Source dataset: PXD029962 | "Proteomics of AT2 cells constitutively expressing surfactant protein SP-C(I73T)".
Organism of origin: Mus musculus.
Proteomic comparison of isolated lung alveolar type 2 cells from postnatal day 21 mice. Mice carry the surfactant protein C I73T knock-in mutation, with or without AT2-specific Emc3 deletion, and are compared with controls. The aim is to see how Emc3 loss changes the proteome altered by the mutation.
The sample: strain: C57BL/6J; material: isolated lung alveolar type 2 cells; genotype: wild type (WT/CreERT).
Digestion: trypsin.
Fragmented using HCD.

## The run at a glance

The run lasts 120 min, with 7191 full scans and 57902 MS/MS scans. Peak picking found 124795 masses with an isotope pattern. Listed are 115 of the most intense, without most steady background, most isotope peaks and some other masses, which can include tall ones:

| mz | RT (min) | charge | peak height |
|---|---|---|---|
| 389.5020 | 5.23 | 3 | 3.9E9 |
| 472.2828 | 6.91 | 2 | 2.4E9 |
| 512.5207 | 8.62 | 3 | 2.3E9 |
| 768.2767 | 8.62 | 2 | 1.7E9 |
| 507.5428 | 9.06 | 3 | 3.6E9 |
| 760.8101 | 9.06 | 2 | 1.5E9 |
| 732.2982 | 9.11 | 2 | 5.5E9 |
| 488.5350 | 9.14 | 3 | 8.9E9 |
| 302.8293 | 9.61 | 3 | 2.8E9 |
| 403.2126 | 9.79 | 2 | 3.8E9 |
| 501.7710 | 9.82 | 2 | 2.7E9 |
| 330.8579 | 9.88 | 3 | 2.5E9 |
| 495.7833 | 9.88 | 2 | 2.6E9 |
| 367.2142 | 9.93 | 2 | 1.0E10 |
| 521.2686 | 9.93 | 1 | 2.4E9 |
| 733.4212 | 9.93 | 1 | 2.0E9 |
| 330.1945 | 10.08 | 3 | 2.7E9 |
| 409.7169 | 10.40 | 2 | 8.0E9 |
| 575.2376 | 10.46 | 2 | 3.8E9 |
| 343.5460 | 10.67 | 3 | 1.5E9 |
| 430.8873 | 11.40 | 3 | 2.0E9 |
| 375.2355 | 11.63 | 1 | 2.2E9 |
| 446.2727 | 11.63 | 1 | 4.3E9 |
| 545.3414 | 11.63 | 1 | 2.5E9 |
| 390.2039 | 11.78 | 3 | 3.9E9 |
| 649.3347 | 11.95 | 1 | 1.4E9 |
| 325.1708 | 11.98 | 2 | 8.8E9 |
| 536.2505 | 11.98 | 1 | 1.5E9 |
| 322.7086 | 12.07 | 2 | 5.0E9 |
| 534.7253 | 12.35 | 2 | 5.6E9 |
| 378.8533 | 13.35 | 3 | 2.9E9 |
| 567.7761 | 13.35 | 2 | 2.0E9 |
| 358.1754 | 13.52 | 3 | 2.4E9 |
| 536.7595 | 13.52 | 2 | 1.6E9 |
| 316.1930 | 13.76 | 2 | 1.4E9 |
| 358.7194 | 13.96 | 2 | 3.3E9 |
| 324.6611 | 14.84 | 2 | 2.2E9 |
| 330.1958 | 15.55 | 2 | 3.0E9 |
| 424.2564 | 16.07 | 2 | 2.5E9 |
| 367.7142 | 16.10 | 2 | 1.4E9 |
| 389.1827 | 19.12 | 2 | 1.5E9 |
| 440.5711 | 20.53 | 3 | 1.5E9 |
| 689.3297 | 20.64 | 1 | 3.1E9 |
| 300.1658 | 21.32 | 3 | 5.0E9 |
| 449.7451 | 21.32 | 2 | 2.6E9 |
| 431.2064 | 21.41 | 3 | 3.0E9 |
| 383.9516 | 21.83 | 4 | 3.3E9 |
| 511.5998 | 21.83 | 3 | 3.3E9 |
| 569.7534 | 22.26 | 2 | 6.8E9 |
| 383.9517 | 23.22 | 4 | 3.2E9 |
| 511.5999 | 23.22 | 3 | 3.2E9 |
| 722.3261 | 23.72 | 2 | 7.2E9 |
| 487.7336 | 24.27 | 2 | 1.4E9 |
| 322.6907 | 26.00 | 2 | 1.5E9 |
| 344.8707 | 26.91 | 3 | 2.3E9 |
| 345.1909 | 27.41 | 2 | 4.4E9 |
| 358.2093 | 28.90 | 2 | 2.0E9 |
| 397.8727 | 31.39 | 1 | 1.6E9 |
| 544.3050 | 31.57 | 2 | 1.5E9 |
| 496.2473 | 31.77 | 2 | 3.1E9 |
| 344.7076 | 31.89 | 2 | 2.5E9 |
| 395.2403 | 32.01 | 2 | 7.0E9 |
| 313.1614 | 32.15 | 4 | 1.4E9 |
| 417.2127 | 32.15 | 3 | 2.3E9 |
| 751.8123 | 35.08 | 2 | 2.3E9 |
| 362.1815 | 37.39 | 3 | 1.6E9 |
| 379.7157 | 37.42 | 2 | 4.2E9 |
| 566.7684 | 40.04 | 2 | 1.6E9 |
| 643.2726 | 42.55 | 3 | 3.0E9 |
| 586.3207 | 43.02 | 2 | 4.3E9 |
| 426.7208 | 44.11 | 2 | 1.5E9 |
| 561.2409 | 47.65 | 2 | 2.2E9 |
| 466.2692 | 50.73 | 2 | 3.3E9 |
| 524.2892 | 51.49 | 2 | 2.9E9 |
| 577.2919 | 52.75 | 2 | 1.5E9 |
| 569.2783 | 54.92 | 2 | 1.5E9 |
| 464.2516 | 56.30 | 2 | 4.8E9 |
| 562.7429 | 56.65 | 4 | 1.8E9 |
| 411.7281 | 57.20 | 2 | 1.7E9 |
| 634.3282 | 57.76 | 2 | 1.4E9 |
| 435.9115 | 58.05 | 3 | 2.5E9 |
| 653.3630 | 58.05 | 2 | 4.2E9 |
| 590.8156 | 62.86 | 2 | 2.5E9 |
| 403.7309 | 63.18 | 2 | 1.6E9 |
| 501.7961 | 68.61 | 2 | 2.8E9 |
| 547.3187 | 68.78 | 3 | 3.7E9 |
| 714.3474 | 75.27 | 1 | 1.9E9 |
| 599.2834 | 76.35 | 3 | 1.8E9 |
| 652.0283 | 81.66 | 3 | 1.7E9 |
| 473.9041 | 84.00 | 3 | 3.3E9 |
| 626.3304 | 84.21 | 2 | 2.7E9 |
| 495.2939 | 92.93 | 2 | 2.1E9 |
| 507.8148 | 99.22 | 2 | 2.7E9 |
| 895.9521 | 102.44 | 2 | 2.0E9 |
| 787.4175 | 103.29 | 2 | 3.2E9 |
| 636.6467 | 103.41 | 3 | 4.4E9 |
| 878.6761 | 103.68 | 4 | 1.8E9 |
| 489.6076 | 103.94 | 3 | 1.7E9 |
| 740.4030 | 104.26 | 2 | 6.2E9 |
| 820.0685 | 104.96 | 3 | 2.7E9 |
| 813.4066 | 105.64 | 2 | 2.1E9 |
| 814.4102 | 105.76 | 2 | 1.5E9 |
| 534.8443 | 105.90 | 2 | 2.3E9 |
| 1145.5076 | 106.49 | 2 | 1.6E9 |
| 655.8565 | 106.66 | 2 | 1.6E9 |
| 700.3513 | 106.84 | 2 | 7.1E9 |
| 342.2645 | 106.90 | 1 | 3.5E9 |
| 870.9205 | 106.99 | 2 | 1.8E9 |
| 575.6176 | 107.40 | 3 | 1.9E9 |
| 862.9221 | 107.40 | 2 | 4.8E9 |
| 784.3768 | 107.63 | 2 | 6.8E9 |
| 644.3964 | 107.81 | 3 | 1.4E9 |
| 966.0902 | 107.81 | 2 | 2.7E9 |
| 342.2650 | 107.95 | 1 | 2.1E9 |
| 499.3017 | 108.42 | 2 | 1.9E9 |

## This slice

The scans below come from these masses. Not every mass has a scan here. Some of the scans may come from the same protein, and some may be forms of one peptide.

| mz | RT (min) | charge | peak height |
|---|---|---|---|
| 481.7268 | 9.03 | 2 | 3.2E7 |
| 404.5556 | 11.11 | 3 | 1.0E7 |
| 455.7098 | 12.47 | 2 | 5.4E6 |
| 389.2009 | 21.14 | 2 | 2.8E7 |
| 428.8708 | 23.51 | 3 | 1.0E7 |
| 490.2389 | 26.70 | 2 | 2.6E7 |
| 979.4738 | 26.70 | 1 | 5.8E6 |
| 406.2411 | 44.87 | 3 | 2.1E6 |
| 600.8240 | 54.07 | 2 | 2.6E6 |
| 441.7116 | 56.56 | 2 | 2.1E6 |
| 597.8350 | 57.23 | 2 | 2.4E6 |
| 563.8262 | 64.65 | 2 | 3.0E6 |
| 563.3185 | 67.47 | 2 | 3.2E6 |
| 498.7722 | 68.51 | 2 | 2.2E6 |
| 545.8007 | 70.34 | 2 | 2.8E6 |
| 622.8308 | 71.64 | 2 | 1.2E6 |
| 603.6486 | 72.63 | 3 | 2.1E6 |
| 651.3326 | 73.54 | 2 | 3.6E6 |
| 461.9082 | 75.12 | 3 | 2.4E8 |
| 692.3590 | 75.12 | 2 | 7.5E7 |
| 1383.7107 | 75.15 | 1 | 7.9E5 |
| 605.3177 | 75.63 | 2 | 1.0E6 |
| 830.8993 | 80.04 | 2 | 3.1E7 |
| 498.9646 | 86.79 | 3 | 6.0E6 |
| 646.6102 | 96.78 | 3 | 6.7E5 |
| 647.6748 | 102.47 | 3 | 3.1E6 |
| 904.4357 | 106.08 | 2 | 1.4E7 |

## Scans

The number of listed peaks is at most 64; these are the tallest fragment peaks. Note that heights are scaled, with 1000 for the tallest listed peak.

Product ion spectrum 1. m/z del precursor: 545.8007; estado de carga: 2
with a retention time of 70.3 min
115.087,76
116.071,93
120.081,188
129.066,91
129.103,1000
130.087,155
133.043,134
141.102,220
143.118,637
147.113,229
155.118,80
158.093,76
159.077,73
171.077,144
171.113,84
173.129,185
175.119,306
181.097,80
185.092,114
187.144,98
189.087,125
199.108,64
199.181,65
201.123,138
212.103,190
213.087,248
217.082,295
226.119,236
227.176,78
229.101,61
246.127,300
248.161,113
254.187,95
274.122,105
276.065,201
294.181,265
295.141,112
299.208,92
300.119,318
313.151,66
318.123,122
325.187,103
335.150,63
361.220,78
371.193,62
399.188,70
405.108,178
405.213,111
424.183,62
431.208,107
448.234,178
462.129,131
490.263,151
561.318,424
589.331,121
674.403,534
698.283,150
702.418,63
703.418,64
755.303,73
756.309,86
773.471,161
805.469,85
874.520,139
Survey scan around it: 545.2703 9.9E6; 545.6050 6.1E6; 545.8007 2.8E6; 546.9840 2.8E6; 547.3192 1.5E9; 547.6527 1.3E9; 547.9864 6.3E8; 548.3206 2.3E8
Suggested sequence: TDTVIILC[+57.0215]R
Assignment confidence: secure, 99%
Lower-ranked matches: n/a
Protein: Calcyclin-binding protein (Cacybp, Q9CXW3)
Ion assignments:
imm(C(cam))	133.043
y1-NH3	158.093
y1	175.119
a2	189.087
b2	217.082
b3-H2O	300.119
y2	335.150
b4-H2O	399.188
y3-NH3	431.208
y3	448.234
y4	561.318
y5	674.403
y6	773.471
y7	874.520

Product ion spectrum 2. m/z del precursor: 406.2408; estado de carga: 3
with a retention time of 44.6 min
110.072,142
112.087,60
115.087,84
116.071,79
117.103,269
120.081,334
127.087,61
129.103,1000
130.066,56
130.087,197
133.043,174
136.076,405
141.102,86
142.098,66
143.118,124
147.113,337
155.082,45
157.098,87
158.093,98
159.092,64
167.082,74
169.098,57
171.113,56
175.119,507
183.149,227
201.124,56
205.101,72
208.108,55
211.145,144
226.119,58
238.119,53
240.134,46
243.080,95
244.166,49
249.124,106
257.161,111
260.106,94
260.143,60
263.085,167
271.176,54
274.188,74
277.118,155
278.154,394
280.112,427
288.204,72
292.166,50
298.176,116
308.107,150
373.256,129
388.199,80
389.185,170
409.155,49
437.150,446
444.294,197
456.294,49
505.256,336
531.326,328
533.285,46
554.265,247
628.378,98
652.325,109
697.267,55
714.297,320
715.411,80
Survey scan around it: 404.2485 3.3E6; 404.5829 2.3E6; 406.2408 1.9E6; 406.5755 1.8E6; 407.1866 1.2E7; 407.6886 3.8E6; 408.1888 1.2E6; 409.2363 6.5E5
Suggested sequence: YKPLSPSAVVR
Assignment confidence: secure, 99%
Lower-ranked matches: n/a
Protein: LRAT domain containing 1 (Lratd2, D3YXJ5)
Ion assignments:
imm(R-NH3)	112.087
imm(Y)	136.076
y1-NH3	158.093
y1	175.119
y2-NH3	257.161
y2	274.188
b2	292.166
PLS internal	298.176
y3	373.256
y4	444.294
y5	531.326
y6	628.378
y7	715.411

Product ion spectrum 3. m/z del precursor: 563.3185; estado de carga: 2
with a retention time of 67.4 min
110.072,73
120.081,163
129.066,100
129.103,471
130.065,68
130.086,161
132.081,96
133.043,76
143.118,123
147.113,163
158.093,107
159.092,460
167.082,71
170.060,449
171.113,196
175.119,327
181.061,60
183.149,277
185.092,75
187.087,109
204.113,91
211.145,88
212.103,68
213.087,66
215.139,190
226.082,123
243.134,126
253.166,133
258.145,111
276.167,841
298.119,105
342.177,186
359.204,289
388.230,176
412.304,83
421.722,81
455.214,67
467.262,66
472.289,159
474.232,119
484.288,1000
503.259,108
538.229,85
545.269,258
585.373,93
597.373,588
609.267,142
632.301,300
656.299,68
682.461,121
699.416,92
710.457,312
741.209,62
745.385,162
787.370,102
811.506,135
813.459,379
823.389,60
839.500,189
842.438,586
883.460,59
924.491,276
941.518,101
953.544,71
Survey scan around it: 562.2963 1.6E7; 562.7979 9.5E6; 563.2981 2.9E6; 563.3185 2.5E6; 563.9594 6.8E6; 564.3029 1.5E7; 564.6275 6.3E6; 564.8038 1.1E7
Suggested sequence: VAIPIEDVNR
Assignment confidence: secure, 99%
Lower-ranked matches: n/a
Protein: Dedicator of cytokinesis protein 1 (Dock1, Q8BUR4)
Ion assignments:
a2	143.118
y1-NH3	158.093
b2	171.113
y1	175.119
y3	388.230
y7²⁺	421.722
y4	503.259
y5	632.301
y6	745.385
y7	842.438
Probably co-isolated: WQNNLLPSR (2+), giving y3 359.204, y4 472.289, y5 585.373, y6 699.416, y7 813.459, y8 941.518

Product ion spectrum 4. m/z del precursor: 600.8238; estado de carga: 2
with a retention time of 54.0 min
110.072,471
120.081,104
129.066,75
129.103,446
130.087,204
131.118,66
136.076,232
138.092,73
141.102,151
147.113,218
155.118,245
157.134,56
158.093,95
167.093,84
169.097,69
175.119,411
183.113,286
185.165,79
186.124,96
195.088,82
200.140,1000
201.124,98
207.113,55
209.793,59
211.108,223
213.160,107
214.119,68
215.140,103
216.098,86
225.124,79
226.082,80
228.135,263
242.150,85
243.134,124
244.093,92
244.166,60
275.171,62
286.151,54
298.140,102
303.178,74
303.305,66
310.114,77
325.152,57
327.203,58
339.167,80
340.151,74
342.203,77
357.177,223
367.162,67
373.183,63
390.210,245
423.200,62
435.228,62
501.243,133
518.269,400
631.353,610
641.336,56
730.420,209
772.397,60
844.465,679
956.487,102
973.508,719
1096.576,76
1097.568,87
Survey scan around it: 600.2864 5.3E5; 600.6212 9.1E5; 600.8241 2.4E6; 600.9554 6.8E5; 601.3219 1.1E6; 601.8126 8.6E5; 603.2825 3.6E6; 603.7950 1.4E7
Suggested sequence: NLENVIQSQR
Assignment confidence: secure, 99%
Lower-ranked matches: n/a
Protein: Protein fantom (Rpgrip1l, Q8CG73)
Ion assignments:
y1-NH3	158.093
y1	175.119
VI-CO internal	185.165
NV-CO internal	186.124
a2	200.140
b2-NH3	211.108
VI internal	213.160
NV internal	214.119
LE-CO internal	215.140
QS internal	216.098
LE-H2O internal	225.124
EN-H2O internal	226.082
b2	228.135
IQ internal	242.150
LE internal	243.134
EN internal	244.093
y2-NH3	286.151
y2	303.178
NVI internal	327.203
b3-H2O	339.167
b3-NH3	340.151
b3	357.177
y3-NH3	373.183
y3	390.210
y4-NH3	501.243
y4	518.269
y5	631.353
y6	730.420
y7	844.465
y8-NH3	956.487
y8	973.508

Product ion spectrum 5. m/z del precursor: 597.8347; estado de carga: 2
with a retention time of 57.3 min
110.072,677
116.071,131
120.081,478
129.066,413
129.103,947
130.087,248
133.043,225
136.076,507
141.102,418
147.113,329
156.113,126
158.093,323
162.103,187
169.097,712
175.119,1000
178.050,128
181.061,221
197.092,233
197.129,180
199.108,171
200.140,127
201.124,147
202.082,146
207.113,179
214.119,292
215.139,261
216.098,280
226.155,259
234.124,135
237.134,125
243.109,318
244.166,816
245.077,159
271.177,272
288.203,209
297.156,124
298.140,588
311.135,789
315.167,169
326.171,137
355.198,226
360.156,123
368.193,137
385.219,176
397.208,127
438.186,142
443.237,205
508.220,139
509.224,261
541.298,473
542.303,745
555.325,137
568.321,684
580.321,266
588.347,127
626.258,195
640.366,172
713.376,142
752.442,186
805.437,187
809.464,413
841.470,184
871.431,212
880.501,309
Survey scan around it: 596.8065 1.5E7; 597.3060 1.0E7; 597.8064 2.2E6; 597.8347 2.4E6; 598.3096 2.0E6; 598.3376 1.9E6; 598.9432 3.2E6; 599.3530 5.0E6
Suggested sequence: NSLAGPLVGPGGR
Assignment confidence: secure, 99%
Lower-ranked matches: n/a
Protein: Dynein light chain Tctex-type 4 (Dynlt4, Q8CDY7)
Ion assignments:
y1-NH3	158.093
y1	175.119
b2	202.082
b3-H2O	297.156
b3-NH3	298.140
b3	315.167
b4-H2O	368.193
y5	443.237
y6	542.303
y10	880.501

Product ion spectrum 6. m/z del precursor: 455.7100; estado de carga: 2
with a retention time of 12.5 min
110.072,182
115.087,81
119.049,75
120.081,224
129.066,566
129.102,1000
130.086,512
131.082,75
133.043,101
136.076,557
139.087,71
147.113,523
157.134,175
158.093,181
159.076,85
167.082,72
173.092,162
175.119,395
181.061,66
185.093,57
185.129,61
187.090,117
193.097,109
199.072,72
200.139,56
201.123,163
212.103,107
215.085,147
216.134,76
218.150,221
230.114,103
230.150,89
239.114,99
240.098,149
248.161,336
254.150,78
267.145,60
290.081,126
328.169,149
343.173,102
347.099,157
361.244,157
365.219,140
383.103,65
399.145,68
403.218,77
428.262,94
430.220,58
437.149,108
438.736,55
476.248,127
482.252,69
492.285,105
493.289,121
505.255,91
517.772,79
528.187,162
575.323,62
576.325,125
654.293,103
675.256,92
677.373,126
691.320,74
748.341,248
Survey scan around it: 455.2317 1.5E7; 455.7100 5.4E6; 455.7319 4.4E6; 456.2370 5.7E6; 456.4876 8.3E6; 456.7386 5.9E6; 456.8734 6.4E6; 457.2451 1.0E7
Suggested sequence: QQC[+57.0215]EFAK
Assignment confidence: secure, 98%
Lower-ranked matches: n/a
Protein: Adaptin ear-binding coat-associated protein 2 (Necap2, Q9D1J1)
Ion assignments:
imm(F)	120.081
y1-H2O	129.102
y1-NH3	130.086
imm(C(cam))	133.043
y1	147.113
y2-H2O	200.139
y2-NH3	201.123
y2	218.150
b2-H2O	239.114
b2-NH3	240.098
y3	365.219
b3-H2O	399.145
C[+57.0215]EF internal	437.149
y4-H2O	476.248
b4-H2O	528.187
y5	654.293
b5-H2O	675.256

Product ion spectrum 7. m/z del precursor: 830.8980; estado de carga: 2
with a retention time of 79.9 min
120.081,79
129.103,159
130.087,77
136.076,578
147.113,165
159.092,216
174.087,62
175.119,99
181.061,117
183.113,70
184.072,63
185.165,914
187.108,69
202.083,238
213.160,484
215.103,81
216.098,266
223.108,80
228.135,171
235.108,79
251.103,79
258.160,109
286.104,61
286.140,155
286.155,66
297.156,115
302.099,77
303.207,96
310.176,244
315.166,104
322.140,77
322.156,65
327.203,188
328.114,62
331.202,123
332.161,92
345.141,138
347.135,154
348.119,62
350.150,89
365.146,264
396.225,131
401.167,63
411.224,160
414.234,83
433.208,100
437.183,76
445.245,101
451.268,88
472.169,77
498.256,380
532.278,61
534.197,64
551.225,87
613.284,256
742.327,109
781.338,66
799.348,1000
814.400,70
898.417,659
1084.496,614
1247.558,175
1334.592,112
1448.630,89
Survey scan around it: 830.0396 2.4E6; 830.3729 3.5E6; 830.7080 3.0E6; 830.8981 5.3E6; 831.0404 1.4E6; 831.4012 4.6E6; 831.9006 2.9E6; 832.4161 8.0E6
Suggested sequence: VLNSYWVGEDSTYK
Assignment confidence: secure, 99%
Lower-ranked matches: n/a
Protein: Large ribosomal subunit protein eL15 (Rpl15, Q9CZM2)
Ion assignments:
y1-H2O	129.103
y1-NH3	130.087
imm(Y)	136.076
y1	147.113
imm(W)	159.092
NS-CO internal	174.087
NS-H2O internal	184.072
a2	185.165
NS internal	202.083
b2	213.160
SY-CO internal	223.108
LN internal	228.135
SY internal	251.103
WV-CO internal	258.160
VGE internal	286.140
WV internal	286.155
LNS-H2O internal	297.156
GED internal	302.099
y2	310.176
LNS internal	315.166
YW-CO internal	322.156
b3	327.203
NSY-H2O internal	347.135
YW internal	350.150
NSY internal	365.146
b4-H2O	396.225
VGED internal	401.167
y3	411.224
b4	414.234
SYW internal	437.183
y4	498.256
NSYW internal	551.225
y5	613.284
y6	742.327
y7-H2O	781.338
y7	799.348
y8	898.417
y9	1084.496
y10	1247.558
y11	1334.592
y12	1448.630

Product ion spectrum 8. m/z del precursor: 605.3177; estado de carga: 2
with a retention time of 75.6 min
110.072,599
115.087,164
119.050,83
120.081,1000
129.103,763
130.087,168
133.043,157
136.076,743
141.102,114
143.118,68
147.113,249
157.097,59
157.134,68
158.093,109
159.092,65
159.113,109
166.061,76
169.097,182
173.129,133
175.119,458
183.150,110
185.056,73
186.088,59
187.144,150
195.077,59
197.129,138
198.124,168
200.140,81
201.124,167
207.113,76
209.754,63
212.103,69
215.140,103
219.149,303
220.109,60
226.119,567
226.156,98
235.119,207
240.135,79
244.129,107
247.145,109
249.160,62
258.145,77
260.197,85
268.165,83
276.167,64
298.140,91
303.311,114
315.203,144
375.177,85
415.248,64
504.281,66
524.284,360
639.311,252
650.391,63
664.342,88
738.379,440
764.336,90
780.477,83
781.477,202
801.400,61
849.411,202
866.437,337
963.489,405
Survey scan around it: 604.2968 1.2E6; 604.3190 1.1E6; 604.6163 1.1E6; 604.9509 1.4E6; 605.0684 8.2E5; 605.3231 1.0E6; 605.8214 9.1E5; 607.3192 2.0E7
Suggested sequence: FVPQVDTFTR
Assignment confidence: secure, 99%
Lower-ranked matches: n/a
Protein: Tektin-2 (Tekt2, Q922G7)
Ion assignments:
imm(F)	120.081
y1-NH3	158.093
y1	175.119
a2	219.149
b2	247.145
y2	276.167
y4	524.284
y5	639.311
y6	738.379
y7-NH3	849.411
y7	866.437
y8	963.489

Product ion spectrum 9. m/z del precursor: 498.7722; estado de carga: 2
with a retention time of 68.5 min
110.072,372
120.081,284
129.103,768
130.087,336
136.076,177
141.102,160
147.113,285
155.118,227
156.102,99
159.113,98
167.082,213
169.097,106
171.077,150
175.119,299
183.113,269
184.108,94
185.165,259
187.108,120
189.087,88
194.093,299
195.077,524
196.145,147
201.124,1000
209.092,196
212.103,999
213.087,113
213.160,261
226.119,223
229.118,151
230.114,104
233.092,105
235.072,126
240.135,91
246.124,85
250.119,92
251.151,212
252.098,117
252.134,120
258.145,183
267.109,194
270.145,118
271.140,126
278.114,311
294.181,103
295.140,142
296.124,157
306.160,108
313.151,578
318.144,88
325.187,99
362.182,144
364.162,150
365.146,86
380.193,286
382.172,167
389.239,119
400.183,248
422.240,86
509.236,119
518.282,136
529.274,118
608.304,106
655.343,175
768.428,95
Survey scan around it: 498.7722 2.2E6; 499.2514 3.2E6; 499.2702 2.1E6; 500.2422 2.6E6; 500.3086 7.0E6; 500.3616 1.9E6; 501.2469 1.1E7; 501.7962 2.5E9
Suggested sequence: DIIHELEK
Assignment confidence: secure, 99%
Lower-ranked matches: n/a
Protein: BAR/IMD domain-containing adapter protein 2-like 1 (Baiap2l1, Q9DBJ3)
Ion assignments:
imm(H)	110.072
y1-H2O	129.103
y1-NH3	130.087
y1	147.113
a2	201.124
b2	229.118
b4²⁺	240.135
y2-H2O	258.145
IHE-H2O internal	362.182
IHE internal	380.193
y3	389.239
HELE internal	509.236
y4	518.282
b5	608.304
y5	655.343
y6	768.428

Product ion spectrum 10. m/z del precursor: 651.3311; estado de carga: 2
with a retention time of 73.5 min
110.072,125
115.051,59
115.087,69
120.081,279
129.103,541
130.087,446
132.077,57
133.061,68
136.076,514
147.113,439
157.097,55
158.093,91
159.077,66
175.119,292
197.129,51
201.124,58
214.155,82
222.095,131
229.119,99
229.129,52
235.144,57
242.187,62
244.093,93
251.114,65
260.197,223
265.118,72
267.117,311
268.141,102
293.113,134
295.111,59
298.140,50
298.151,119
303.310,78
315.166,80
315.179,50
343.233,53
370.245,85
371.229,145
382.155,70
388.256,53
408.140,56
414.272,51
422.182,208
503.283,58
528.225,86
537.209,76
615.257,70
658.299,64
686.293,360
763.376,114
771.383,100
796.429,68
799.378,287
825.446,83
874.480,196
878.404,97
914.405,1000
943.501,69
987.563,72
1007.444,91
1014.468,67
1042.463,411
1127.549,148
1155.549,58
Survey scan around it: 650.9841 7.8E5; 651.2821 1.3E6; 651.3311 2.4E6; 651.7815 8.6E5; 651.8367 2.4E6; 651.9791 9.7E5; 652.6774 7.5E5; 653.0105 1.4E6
Suggested sequence: [-17.0265]-QRMESALDQLK
Assignment confidence: secure, 99%
Lower-ranked matches: n/a
Protein: Transaldolase (Taldo1, Q93092)
Ion assignments:
y1-H2O	129.103
y1-NH3	130.087
y1	147.113
SA internal	159.077
LD-CO internal	201.124
LD internal	229.119
y2-H2O	242.187
DQ internal	244.093
b2-NH3	251.114
y2	260.197
b2	268.141
y3-H2O	370.245
y3-NH3	371.229
b3-NH3	382.155
y3	388.256
y4	503.283
b4	528.225
b5	615.257
a6	658.299
b6	686.293
a7	771.383
b7	799.378
b8	914.405
a9	1014.468
b9	1042.463
a10	1127.549
b10	1155.549

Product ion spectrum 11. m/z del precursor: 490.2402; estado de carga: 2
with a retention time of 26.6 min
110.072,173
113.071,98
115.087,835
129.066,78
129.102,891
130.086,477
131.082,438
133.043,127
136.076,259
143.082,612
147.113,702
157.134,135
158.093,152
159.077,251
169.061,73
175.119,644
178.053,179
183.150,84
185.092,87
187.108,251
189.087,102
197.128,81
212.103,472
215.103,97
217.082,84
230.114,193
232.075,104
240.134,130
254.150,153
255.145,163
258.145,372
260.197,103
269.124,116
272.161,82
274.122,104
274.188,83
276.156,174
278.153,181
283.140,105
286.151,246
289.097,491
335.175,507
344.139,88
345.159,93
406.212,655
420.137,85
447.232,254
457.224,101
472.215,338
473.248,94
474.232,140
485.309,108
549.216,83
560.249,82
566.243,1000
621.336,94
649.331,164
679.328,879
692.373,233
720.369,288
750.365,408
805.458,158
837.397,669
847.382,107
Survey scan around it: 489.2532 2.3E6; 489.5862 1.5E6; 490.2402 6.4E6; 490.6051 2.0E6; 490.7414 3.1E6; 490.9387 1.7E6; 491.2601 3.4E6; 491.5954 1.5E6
Suggested sequence: AASALC[+57.0215]AGMK
Assignment confidence: secure, 99%
Lower-ranked matches: n/a
Protein: Putative intelectin 4 (Itln4, D9J346)
Ion assignments:
a2	115.087
AG internal	129.066
y1-H2O	129.102
y1-NH3	130.086
AS-CO internal	131.082
imm(C(cam))	133.043
b2	143.082
y1	147.113
AS internal	159.077
b3-H2O	212.103
b3	230.114
C[+57.0215]A internal	232.075
SAL-H2O internal	254.150
SAL internal	272.161
LC[+57.0215] internal	274.122
y2	278.153
b4-H2O	283.140
C[+57.0215]AG internal	289.097
y3	335.175
ALC[+57.0215] internal	345.159
y4	406.212
C[+57.0215]AGM internal	420.137
y5-NH3	549.216
y5	566.243
y6	679.328
y7	750.365
y8	837.397

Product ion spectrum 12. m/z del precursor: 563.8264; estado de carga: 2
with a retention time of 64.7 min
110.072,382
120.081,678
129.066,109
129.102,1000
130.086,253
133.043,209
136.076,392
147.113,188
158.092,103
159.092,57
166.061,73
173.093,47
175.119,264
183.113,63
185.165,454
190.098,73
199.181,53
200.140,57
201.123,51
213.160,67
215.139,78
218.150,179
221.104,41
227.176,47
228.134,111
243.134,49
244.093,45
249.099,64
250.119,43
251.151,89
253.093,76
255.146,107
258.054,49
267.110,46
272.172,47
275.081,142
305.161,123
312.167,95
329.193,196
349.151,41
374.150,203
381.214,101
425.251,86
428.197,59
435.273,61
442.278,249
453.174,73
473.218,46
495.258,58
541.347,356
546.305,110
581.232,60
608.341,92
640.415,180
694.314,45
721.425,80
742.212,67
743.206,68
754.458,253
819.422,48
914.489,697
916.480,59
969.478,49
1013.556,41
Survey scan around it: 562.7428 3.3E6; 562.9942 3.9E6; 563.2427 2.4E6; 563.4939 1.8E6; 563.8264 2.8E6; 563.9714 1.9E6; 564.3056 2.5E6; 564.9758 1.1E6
Suggested sequence: LVC[+57.0215]NVVLGPR
Assignment confidence: secure, 99%
Lower-ranked matches: n/a
Protein: Dynein light chain Tctex-type 4 (Dynlt4, Q8CDY7)
Ion assignments:
imm(C(cam))	133.043
y1-NH3	158.092
y1	175.119
a2	185.165
b2	213.160
y2-NH3	255.146
y2	272.172
y3-NH3	312.167
y3	329.193
VC[+57.0215]N internal	374.150
y4-NH3	425.251
y4	442.278
VC[+57.0215]NV internal	473.218
y5	541.347
y6	640.415
y7	754.458
y8	914.489
y9	1013.556
Probably co-isolated: FKAEHDQLLLNYAK (3+), giving y1 147.113, y2 218.150, y3 381.214, y4 495.258, y5 608.341, y6 721.425, b8 969.478

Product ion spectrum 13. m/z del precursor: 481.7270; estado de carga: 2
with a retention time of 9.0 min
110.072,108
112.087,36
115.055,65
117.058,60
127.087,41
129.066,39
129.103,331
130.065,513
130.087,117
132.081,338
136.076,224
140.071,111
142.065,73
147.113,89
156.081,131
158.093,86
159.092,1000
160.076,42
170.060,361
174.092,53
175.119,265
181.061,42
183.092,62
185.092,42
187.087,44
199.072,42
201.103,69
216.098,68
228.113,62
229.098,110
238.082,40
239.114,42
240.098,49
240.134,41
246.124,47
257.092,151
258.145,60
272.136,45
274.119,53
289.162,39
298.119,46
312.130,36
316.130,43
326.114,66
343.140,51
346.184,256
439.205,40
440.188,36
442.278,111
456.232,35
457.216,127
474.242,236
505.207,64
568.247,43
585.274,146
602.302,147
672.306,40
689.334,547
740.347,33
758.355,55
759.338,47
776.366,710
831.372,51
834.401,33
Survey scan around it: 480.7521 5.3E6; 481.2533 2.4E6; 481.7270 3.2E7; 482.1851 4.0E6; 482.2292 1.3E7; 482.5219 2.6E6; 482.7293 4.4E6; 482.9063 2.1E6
Suggested sequence: WSSQQGNR
Assignment confidence: secure, 99%
Lower-ranked matches: n/a
Protein: Putative intelectin 4 (Itln4, D9J346) (or a close relative)
Ion assignments:
imm(R-NH3)	112.087
y1-NH3	158.093
imm(W)	159.092
y1	175.119
SQ internal	216.098
a2	246.124
y2-NH3	272.136
b2	274.119
y2	289.162
b3-H2O	343.140
y3	346.184
y4-H2O	456.232
y4-NH3	457.216
y4	474.242
y5-NH3	585.274
y5	602.302
y6-NH3	672.306
y6	689.334
y7-H2O	758.355
y7-NH3	759.338
y7	776.366

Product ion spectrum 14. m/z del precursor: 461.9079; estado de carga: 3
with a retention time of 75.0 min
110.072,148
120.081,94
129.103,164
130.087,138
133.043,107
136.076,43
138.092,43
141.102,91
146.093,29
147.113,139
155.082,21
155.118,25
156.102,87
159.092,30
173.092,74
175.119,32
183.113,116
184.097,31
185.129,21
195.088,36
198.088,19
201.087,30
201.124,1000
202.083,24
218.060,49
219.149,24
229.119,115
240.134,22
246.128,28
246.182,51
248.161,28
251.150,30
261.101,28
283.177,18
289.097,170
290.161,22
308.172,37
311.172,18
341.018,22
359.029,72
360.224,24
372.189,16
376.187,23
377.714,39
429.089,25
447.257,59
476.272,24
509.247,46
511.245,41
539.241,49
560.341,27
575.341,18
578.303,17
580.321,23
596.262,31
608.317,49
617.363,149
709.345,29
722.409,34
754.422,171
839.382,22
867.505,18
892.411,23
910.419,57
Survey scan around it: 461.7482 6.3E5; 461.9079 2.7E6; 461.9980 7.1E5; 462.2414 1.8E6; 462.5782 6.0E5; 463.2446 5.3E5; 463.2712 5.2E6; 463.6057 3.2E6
Suggested sequence: DLAGC[+57.0215]IHGLSNVK
Assignment confidence: secure, 99%
Lower-ranked matches: n/a
Protein: Isocitrate dehydrogenase [NADP], mitochondrial (Idh2, P54071)
Ion assignments:
imm(H)	110.072
y1-H2O	129.103
y1-NH3	130.087
imm(C(cam))	133.043
y1	147.113
LA internal	185.129
HG internal	195.088
a2	201.124
SN internal	202.083
GC[+57.0215] internal	218.060
b2	229.119
y2	246.182
IH internal	251.150
AGC[+57.0215] internal	289.097
IHG internal	308.172
y3	360.224
GLSN internal	372.189
y7²⁺	377.714
y4	447.257
y5	560.341
y11²⁺	578.303
y6	617.363
y7	754.422
y8	867.505

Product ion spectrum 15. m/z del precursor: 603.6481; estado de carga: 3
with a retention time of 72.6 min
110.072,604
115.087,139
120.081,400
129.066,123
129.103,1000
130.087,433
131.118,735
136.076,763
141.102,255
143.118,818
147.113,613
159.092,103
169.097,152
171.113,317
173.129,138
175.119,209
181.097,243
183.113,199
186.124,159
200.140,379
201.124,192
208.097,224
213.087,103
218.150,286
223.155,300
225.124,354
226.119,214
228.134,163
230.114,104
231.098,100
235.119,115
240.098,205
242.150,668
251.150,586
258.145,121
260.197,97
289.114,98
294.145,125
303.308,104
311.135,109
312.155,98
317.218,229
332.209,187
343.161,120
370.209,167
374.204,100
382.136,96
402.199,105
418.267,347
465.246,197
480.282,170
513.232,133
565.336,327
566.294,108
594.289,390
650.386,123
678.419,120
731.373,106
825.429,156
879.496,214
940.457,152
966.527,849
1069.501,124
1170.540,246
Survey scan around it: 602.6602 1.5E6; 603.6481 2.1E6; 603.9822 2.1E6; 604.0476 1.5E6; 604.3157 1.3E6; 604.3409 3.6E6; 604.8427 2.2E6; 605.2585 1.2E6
Suggested sequence: AVLQQVTEDGC[+57.0215]KYGLK
Assignment confidence: secure, 99%
Lower-ranked matches: n/a
Protein: Probable arginine--tRNA ligase, mitochondrial (Rars2, Q3U186)
Ion assignments:
y1-H2O	129.103
y1-NH3	130.087
imm(Y)	136.076
a2	143.118
y1	147.113
b2	171.113
y2	260.197
y3	317.218
LQQ internal	370.209
y4	480.282
y7	825.429
y8	940.457
y9	1069.501
y10	1170.540
Probably co-isolated: LQSSNIFTVAK (2+), giving y2 218.150, b2 242.150, y4 418.267, y5 565.336, y6 678.419, y8 879.496, y9 966.527

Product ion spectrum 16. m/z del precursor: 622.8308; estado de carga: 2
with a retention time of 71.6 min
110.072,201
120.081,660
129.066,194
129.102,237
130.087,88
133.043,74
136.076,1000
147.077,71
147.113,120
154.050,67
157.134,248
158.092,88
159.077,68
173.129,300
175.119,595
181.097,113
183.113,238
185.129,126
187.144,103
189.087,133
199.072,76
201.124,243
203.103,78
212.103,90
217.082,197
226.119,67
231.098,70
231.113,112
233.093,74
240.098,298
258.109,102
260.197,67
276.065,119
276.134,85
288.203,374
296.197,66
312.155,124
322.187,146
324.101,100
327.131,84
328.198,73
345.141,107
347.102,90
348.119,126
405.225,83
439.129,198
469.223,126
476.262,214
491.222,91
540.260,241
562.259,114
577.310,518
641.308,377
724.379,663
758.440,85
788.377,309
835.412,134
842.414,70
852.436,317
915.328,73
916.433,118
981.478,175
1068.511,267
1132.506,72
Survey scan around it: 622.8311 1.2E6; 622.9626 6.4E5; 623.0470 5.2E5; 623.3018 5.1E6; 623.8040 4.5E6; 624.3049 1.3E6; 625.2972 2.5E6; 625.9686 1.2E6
Suggested sequence: TEQQELLDIR
Assignment confidence: probable, 90%
Lower-ranked matches: n/a
Protein: Centrosomal protein of 120 kDa (Cep120, Q7TSG1)
Ion assignments:
y1-NH3	158.092
y1	175.119
a2	203.103
b2	231.098
y2	288.203
y6	758.440

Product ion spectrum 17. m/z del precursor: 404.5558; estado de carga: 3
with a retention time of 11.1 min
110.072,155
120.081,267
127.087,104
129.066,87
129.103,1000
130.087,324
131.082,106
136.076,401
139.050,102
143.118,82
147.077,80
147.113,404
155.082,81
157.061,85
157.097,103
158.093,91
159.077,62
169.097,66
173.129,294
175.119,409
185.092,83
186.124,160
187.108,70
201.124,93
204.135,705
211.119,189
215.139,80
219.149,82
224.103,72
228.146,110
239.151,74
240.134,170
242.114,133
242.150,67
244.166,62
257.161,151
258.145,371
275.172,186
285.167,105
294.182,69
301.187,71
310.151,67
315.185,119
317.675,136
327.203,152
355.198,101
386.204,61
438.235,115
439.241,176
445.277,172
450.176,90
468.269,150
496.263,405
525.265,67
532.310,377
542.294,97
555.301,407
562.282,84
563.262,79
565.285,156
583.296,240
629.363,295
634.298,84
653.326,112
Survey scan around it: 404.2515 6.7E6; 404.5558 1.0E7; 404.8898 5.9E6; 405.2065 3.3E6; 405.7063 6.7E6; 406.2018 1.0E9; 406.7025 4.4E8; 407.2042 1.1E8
Suggested sequence: ARGPGGSPSGLQK
Assignment confidence: secure, 99%
Lower-ranked matches: n/a
Protein: Protein phosphatase 1 regulatory subunit 14A (Ppp1r14a, Q91VC7)
Ion assignments:
y1-H2O	129.103
y1-NH3	130.087
y1	147.113
b2-NH3	211.119
GSP-H2O internal	224.103
b2	228.146
GSP internal	242.114
y2-H2O	257.161
y2-NH3	258.145
y2	275.172
b3	285.167
y6²⁺	315.185
PSGL internal	355.198
SGLQ internal	386.204
b5	439.241
y4	445.277
a6	468.269
b6	496.263
y5	532.310
a7	555.301
b7-H2O	565.285
b7	583.296
y6	629.363

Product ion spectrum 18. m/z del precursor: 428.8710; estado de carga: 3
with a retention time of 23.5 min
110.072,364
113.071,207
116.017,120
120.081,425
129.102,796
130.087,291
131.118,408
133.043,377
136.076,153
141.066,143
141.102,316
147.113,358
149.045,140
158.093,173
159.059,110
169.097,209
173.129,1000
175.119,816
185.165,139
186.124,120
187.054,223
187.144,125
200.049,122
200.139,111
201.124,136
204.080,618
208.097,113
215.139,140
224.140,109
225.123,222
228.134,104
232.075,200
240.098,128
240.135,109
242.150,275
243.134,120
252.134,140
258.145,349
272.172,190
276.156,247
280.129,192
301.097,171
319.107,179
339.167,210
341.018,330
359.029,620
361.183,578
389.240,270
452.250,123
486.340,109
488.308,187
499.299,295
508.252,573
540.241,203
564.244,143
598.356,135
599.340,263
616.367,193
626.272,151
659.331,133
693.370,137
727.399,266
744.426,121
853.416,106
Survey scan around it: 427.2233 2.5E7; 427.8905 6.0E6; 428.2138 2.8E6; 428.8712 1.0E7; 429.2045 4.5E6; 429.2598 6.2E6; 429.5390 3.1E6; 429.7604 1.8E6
Suggested sequence: SLMSSSKEEMR
Assignment confidence: probable, 90%
Lower-ranked matches: n/a
Protein: Proteasome adapter and scaffold protein ECM29 (Ecpas, Q6PDI5)
Ion assignments:
y1-NH3	158.093
a2	173.129
y1	175.119
b2	201.124
b7²⁺	361.183
y4	564.244

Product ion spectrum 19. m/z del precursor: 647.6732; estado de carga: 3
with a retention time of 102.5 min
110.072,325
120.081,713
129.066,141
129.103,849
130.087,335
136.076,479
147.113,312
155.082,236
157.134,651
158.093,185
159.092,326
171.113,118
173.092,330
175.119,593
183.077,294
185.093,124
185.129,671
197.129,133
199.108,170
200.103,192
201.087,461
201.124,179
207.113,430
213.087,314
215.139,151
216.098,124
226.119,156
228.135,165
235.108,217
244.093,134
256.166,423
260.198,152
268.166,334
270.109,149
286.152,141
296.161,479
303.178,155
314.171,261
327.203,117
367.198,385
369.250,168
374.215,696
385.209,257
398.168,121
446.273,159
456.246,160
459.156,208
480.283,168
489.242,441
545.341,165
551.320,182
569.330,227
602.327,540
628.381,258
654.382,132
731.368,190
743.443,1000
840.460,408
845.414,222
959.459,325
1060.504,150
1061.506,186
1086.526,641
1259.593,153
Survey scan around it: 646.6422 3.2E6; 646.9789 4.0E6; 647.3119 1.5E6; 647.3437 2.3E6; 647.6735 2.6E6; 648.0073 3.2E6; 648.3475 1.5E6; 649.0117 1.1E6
Suggested sequence: EAIALAIAQTNNELDAQR
Assignment confidence: secure, 99%
Lower-ranked matches: n/a
Protein: Tektin-2 (Tekt2, Q922G7)
Ion assignments:
y1-NH3	158.093
a2	173.092
y1	175.119
b2-H2O	183.077
b2	201.087
AIA internal	256.166
y2-NH3	286.152
b3-H2O	296.161
y2	303.178
b3	314.171
b4-H2O	367.198
AIAL internal	369.250
y3	374.215
b4	385.209
b5-H2O	480.283
y4	489.242
b6-H2O	551.320
b6	569.330
y5	602.327
y6	731.368
y7	845.414
y8	959.459
y9	1060.504
y9 isotope	1061.506
y11	1259.593

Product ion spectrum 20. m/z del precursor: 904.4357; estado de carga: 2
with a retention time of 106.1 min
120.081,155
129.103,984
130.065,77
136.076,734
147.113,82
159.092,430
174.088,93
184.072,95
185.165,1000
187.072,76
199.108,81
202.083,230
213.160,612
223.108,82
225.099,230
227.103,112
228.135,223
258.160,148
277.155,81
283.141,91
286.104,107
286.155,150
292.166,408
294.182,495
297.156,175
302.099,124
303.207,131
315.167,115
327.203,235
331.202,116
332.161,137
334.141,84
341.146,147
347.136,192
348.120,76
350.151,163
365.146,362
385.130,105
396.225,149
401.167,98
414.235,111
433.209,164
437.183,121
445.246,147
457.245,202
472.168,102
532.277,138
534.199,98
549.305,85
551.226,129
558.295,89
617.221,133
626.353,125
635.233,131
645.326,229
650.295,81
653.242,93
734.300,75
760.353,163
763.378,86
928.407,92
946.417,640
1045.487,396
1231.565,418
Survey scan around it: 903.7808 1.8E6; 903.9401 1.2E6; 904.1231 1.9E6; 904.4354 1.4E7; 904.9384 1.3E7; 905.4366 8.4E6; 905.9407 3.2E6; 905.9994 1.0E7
Compared with scan 7, the neutral mass is about 147.08 Da heavier. Shared peaks include that scan's b2, b3 and b4. Moved by the same mass: that scan's y1 to 294.182 (y2 here), y2 to 457.245 (y3 here), y3 to 558.295 (y4 here), y4 to 645.326 (y5 here), y5 to 760.353 (y6 here).
Suggested sequence: VLNSYWVGEDSTYKF
Assignment confidence: secure, 99%
Lower-ranked matches: n/a
Protein: Large ribosomal subunit protein eL15 (Rpl15, Q9CZM2)
Ion assignments:
imm(F)	120.081
imm(Y)	136.076
imm(W)	159.092
NS-CO internal	174.088
NS-H2O internal	184.072
a2	185.165
GE internal	187.072
NS internal	202.083
b2	213.160
LN internal	228.135
WV-CO internal	258.160
y2-NH3	277.155
WV internal	286.155
YK internal	292.166
y2	294.182
LNS-H2O internal	297.156
GED internal	302.099
LNS internal	315.167
b3	327.203
NSY-H2O internal	347.136
YW internal	350.151
NSY internal	365.146
b4-H2O	396.225
VGED internal	401.167
b4	414.235
SYW internal	437.183
y3	457.245
NSYW internal	551.226
y4	558.295
y5	645.326
y6	760.353
b6	763.378
y8-H2O	928.407
y8	946.417
y9	1045.487
y10	1231.565

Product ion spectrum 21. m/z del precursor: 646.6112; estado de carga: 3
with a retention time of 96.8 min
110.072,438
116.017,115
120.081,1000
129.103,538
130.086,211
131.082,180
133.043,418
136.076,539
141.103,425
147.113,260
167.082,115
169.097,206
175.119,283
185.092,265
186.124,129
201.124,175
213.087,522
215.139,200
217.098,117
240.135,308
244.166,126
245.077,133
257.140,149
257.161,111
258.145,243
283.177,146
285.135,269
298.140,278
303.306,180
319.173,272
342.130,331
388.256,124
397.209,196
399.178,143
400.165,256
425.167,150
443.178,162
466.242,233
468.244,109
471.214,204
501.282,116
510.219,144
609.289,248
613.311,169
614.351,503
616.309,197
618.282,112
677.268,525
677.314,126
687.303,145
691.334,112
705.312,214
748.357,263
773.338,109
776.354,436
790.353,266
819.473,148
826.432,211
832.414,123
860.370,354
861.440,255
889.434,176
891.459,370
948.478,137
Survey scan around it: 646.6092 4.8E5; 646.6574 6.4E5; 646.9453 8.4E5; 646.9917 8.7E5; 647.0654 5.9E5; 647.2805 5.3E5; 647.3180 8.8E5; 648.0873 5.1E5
Suggested sequence: HFNYDIC[+57.0215]QSC[+57.0215]FFSGR
Assignment confidence: secure, 99%
Lower-ranked matches: n/a
Protein: Dystrophin (Dmd, P11531)
Ion assignments:
imm(H)	110.072
imm(F)	120.081
imm(C(cam))	133.043
imm(Y)	136.076
y1	175.119
a2	257.140
b2	285.135
y3	319.173
b3	399.178
y4	466.242
y5	613.311
b5	677.268
y6	773.338
b6	790.353
y7	860.370

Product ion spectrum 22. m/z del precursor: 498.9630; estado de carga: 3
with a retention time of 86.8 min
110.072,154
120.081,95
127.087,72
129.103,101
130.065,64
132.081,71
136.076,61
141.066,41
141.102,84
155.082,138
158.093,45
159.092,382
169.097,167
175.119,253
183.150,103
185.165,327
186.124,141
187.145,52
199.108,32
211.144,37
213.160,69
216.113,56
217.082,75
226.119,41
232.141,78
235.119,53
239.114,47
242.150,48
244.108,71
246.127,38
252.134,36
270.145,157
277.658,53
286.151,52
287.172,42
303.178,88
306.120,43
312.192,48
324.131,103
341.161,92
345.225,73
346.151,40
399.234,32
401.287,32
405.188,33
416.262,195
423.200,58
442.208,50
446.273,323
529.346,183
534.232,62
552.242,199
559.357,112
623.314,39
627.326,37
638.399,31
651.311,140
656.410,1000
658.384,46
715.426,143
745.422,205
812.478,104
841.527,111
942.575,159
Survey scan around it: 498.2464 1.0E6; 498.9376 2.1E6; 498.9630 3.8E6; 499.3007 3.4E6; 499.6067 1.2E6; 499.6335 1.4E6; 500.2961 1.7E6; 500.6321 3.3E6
Suggested sequence: LVPGWTK[+57.0215]PITIGR
Assignment confidence: probable, 90%
Lower-ranked matches: n/a
Protein: Isocitrate dehydrogenase [NADP], mitochondrial (Idh2, P54071)
Ion assignments:
PG-CO internal	127.087
PG internal	155.082
y1-NH3	158.093
imm(W)	159.092
y1	175.119
PI-CO internal	183.150
a2	185.165
PI internal	211.144
b2	213.160
GW-CO internal	216.113
y2	232.141
GW internal	244.108
TK[+57.0215] internal	287.172
PIT internal	312.192
PGW internal	341.161
y3	345.225
PGWT internal	442.208
y4	446.273
y5	559.357
PGWTK[+57.0215] internal	627.326
y6-H2O	638.399
y6	656.410
y7	841.527
y8	942.575

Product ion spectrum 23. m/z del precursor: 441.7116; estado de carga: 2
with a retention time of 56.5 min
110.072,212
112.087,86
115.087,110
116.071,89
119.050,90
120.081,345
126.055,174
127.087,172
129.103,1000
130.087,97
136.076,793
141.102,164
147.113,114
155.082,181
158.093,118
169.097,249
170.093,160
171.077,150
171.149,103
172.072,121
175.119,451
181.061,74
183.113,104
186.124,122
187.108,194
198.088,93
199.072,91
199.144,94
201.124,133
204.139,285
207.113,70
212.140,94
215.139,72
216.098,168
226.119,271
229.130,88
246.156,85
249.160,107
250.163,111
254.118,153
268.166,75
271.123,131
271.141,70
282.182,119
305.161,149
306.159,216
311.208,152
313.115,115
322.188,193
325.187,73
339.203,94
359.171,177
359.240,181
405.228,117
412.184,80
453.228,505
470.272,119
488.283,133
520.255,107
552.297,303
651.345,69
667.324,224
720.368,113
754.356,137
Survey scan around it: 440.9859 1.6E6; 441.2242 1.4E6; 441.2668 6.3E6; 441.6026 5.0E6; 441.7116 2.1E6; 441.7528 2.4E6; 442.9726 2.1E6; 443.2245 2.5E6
Suggested sequence: QSDVMRF
Assignment confidence: secure, 99%
Lower-ranked matches: n/a
Protein: Large ribosomal subunit protein eL15 (Rpl15, Q9CZM2)
Ion assignments:
imm(R-NH3)	112.087
imm(F)	120.081
b2-H2O	198.088
b2-NH3	199.072
b2	216.098
y2-NH3	305.161
b3-H2O	313.115
y2	322.188
b6²⁺	359.171
b4-H2O	412.184
y3	453.228
y4	552.297
y5	667.324
y6	754.356

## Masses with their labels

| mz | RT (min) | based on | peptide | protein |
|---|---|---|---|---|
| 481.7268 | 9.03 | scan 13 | WSSQQGNR | Itln4 (or a close relative) |
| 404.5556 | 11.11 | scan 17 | ARGPGGSPSGLQK | Ppp1r14a |
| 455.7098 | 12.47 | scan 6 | QQC[+57.0215]EFAK | Necap2 |
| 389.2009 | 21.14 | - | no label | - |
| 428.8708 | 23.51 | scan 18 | SLMSSSKEEMR | Ecpas |
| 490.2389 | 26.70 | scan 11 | AASALC[+57.0215]AGMK | Itln4 |
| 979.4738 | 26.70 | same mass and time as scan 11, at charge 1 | AASALC[+57.0215]AGMK | Itln4 |
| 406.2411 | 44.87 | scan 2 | YKPLSPSAVVR | Lratd2 |
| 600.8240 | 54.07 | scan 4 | NLENVIQSQR | Rpgrip1l |
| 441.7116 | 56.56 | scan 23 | QSDVMRF | Rpl15 |
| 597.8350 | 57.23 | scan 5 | NSLAGPLVGPGGR | Dynlt4 |
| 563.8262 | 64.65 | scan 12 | LVC[+57.0215]NVVLGPR | Dynlt4 |
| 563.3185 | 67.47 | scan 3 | VAIPIEDVNR | Dock1 |
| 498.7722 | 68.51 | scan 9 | DIIHELEK | Baiap2l1 |
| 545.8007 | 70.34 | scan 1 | TDTVIILC[+57.0215]R | Cacybp |
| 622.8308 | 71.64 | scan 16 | TEQQELLDIR | Cep120 |
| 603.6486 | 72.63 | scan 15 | AVLQQVTEDGC[+57.0215]KYGLK | Rars2 |
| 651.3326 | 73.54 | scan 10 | [-17.0265]-QRMESALDQLK | Taldo1 |
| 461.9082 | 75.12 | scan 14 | DLAGC[+57.0215]IHGLSNVK | Idh2 |
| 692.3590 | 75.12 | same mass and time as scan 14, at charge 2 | DLAGC[+57.0215]IHGLSNVK | Idh2 |
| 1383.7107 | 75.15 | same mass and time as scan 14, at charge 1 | DLAGC[+57.0215]IHGLSNVK | Idh2 |
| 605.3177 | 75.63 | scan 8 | FVPQVDTFTR | Tekt2 |
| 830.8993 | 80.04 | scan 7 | VLNSYWVGEDSTYK | Rpl15 |
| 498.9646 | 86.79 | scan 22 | LVPGWTK[+57.0215]PITIGR | Idh2 |
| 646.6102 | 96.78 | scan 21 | HFNYDIC[+57.0215]QSC[+57.0215]FFSGR | Dmd |
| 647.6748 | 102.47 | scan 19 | EAIALAIAQTNNELDAQR | Tekt2 |
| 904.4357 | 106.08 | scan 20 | VLNSYWVGEDSTYKF | Rpl15 |

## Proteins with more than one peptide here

- Scans 5 and 12: 2 peptides of Dynein light chain Tctex-type 4 (Dynlt4, Q8CDY7). These scans cover residues 63-75 and 168-177 of its 219 residues.
- Scans 7, 20 and 23: 3 peptides of Large ribosomal subunit protein eL15 (Rpl15, Q9CZM2). These scans cover residues 15-21 and 115-129 of its 204 residues.
- Scans 8 and 19: 2 peptides of Tektin-2 (Tekt2, Q922G7). These scans cover residues 241-258 and 404-413 of its 430 residues.
- Scans 11 and 13: 2 peptides of Putative intelectin 4 (Itln4, D9J346). These scans cover residues 100-107 and 246-255 of its 313 residues. 1 of the peptides could also come from a close relative.
- Scans 14 and 22: 2 peptides of Isocitrate dehydrogenase [NADP], mitochondrial (Idh2, P54071). These scans cover residues 160-172 and 414-426 of its 452 residues.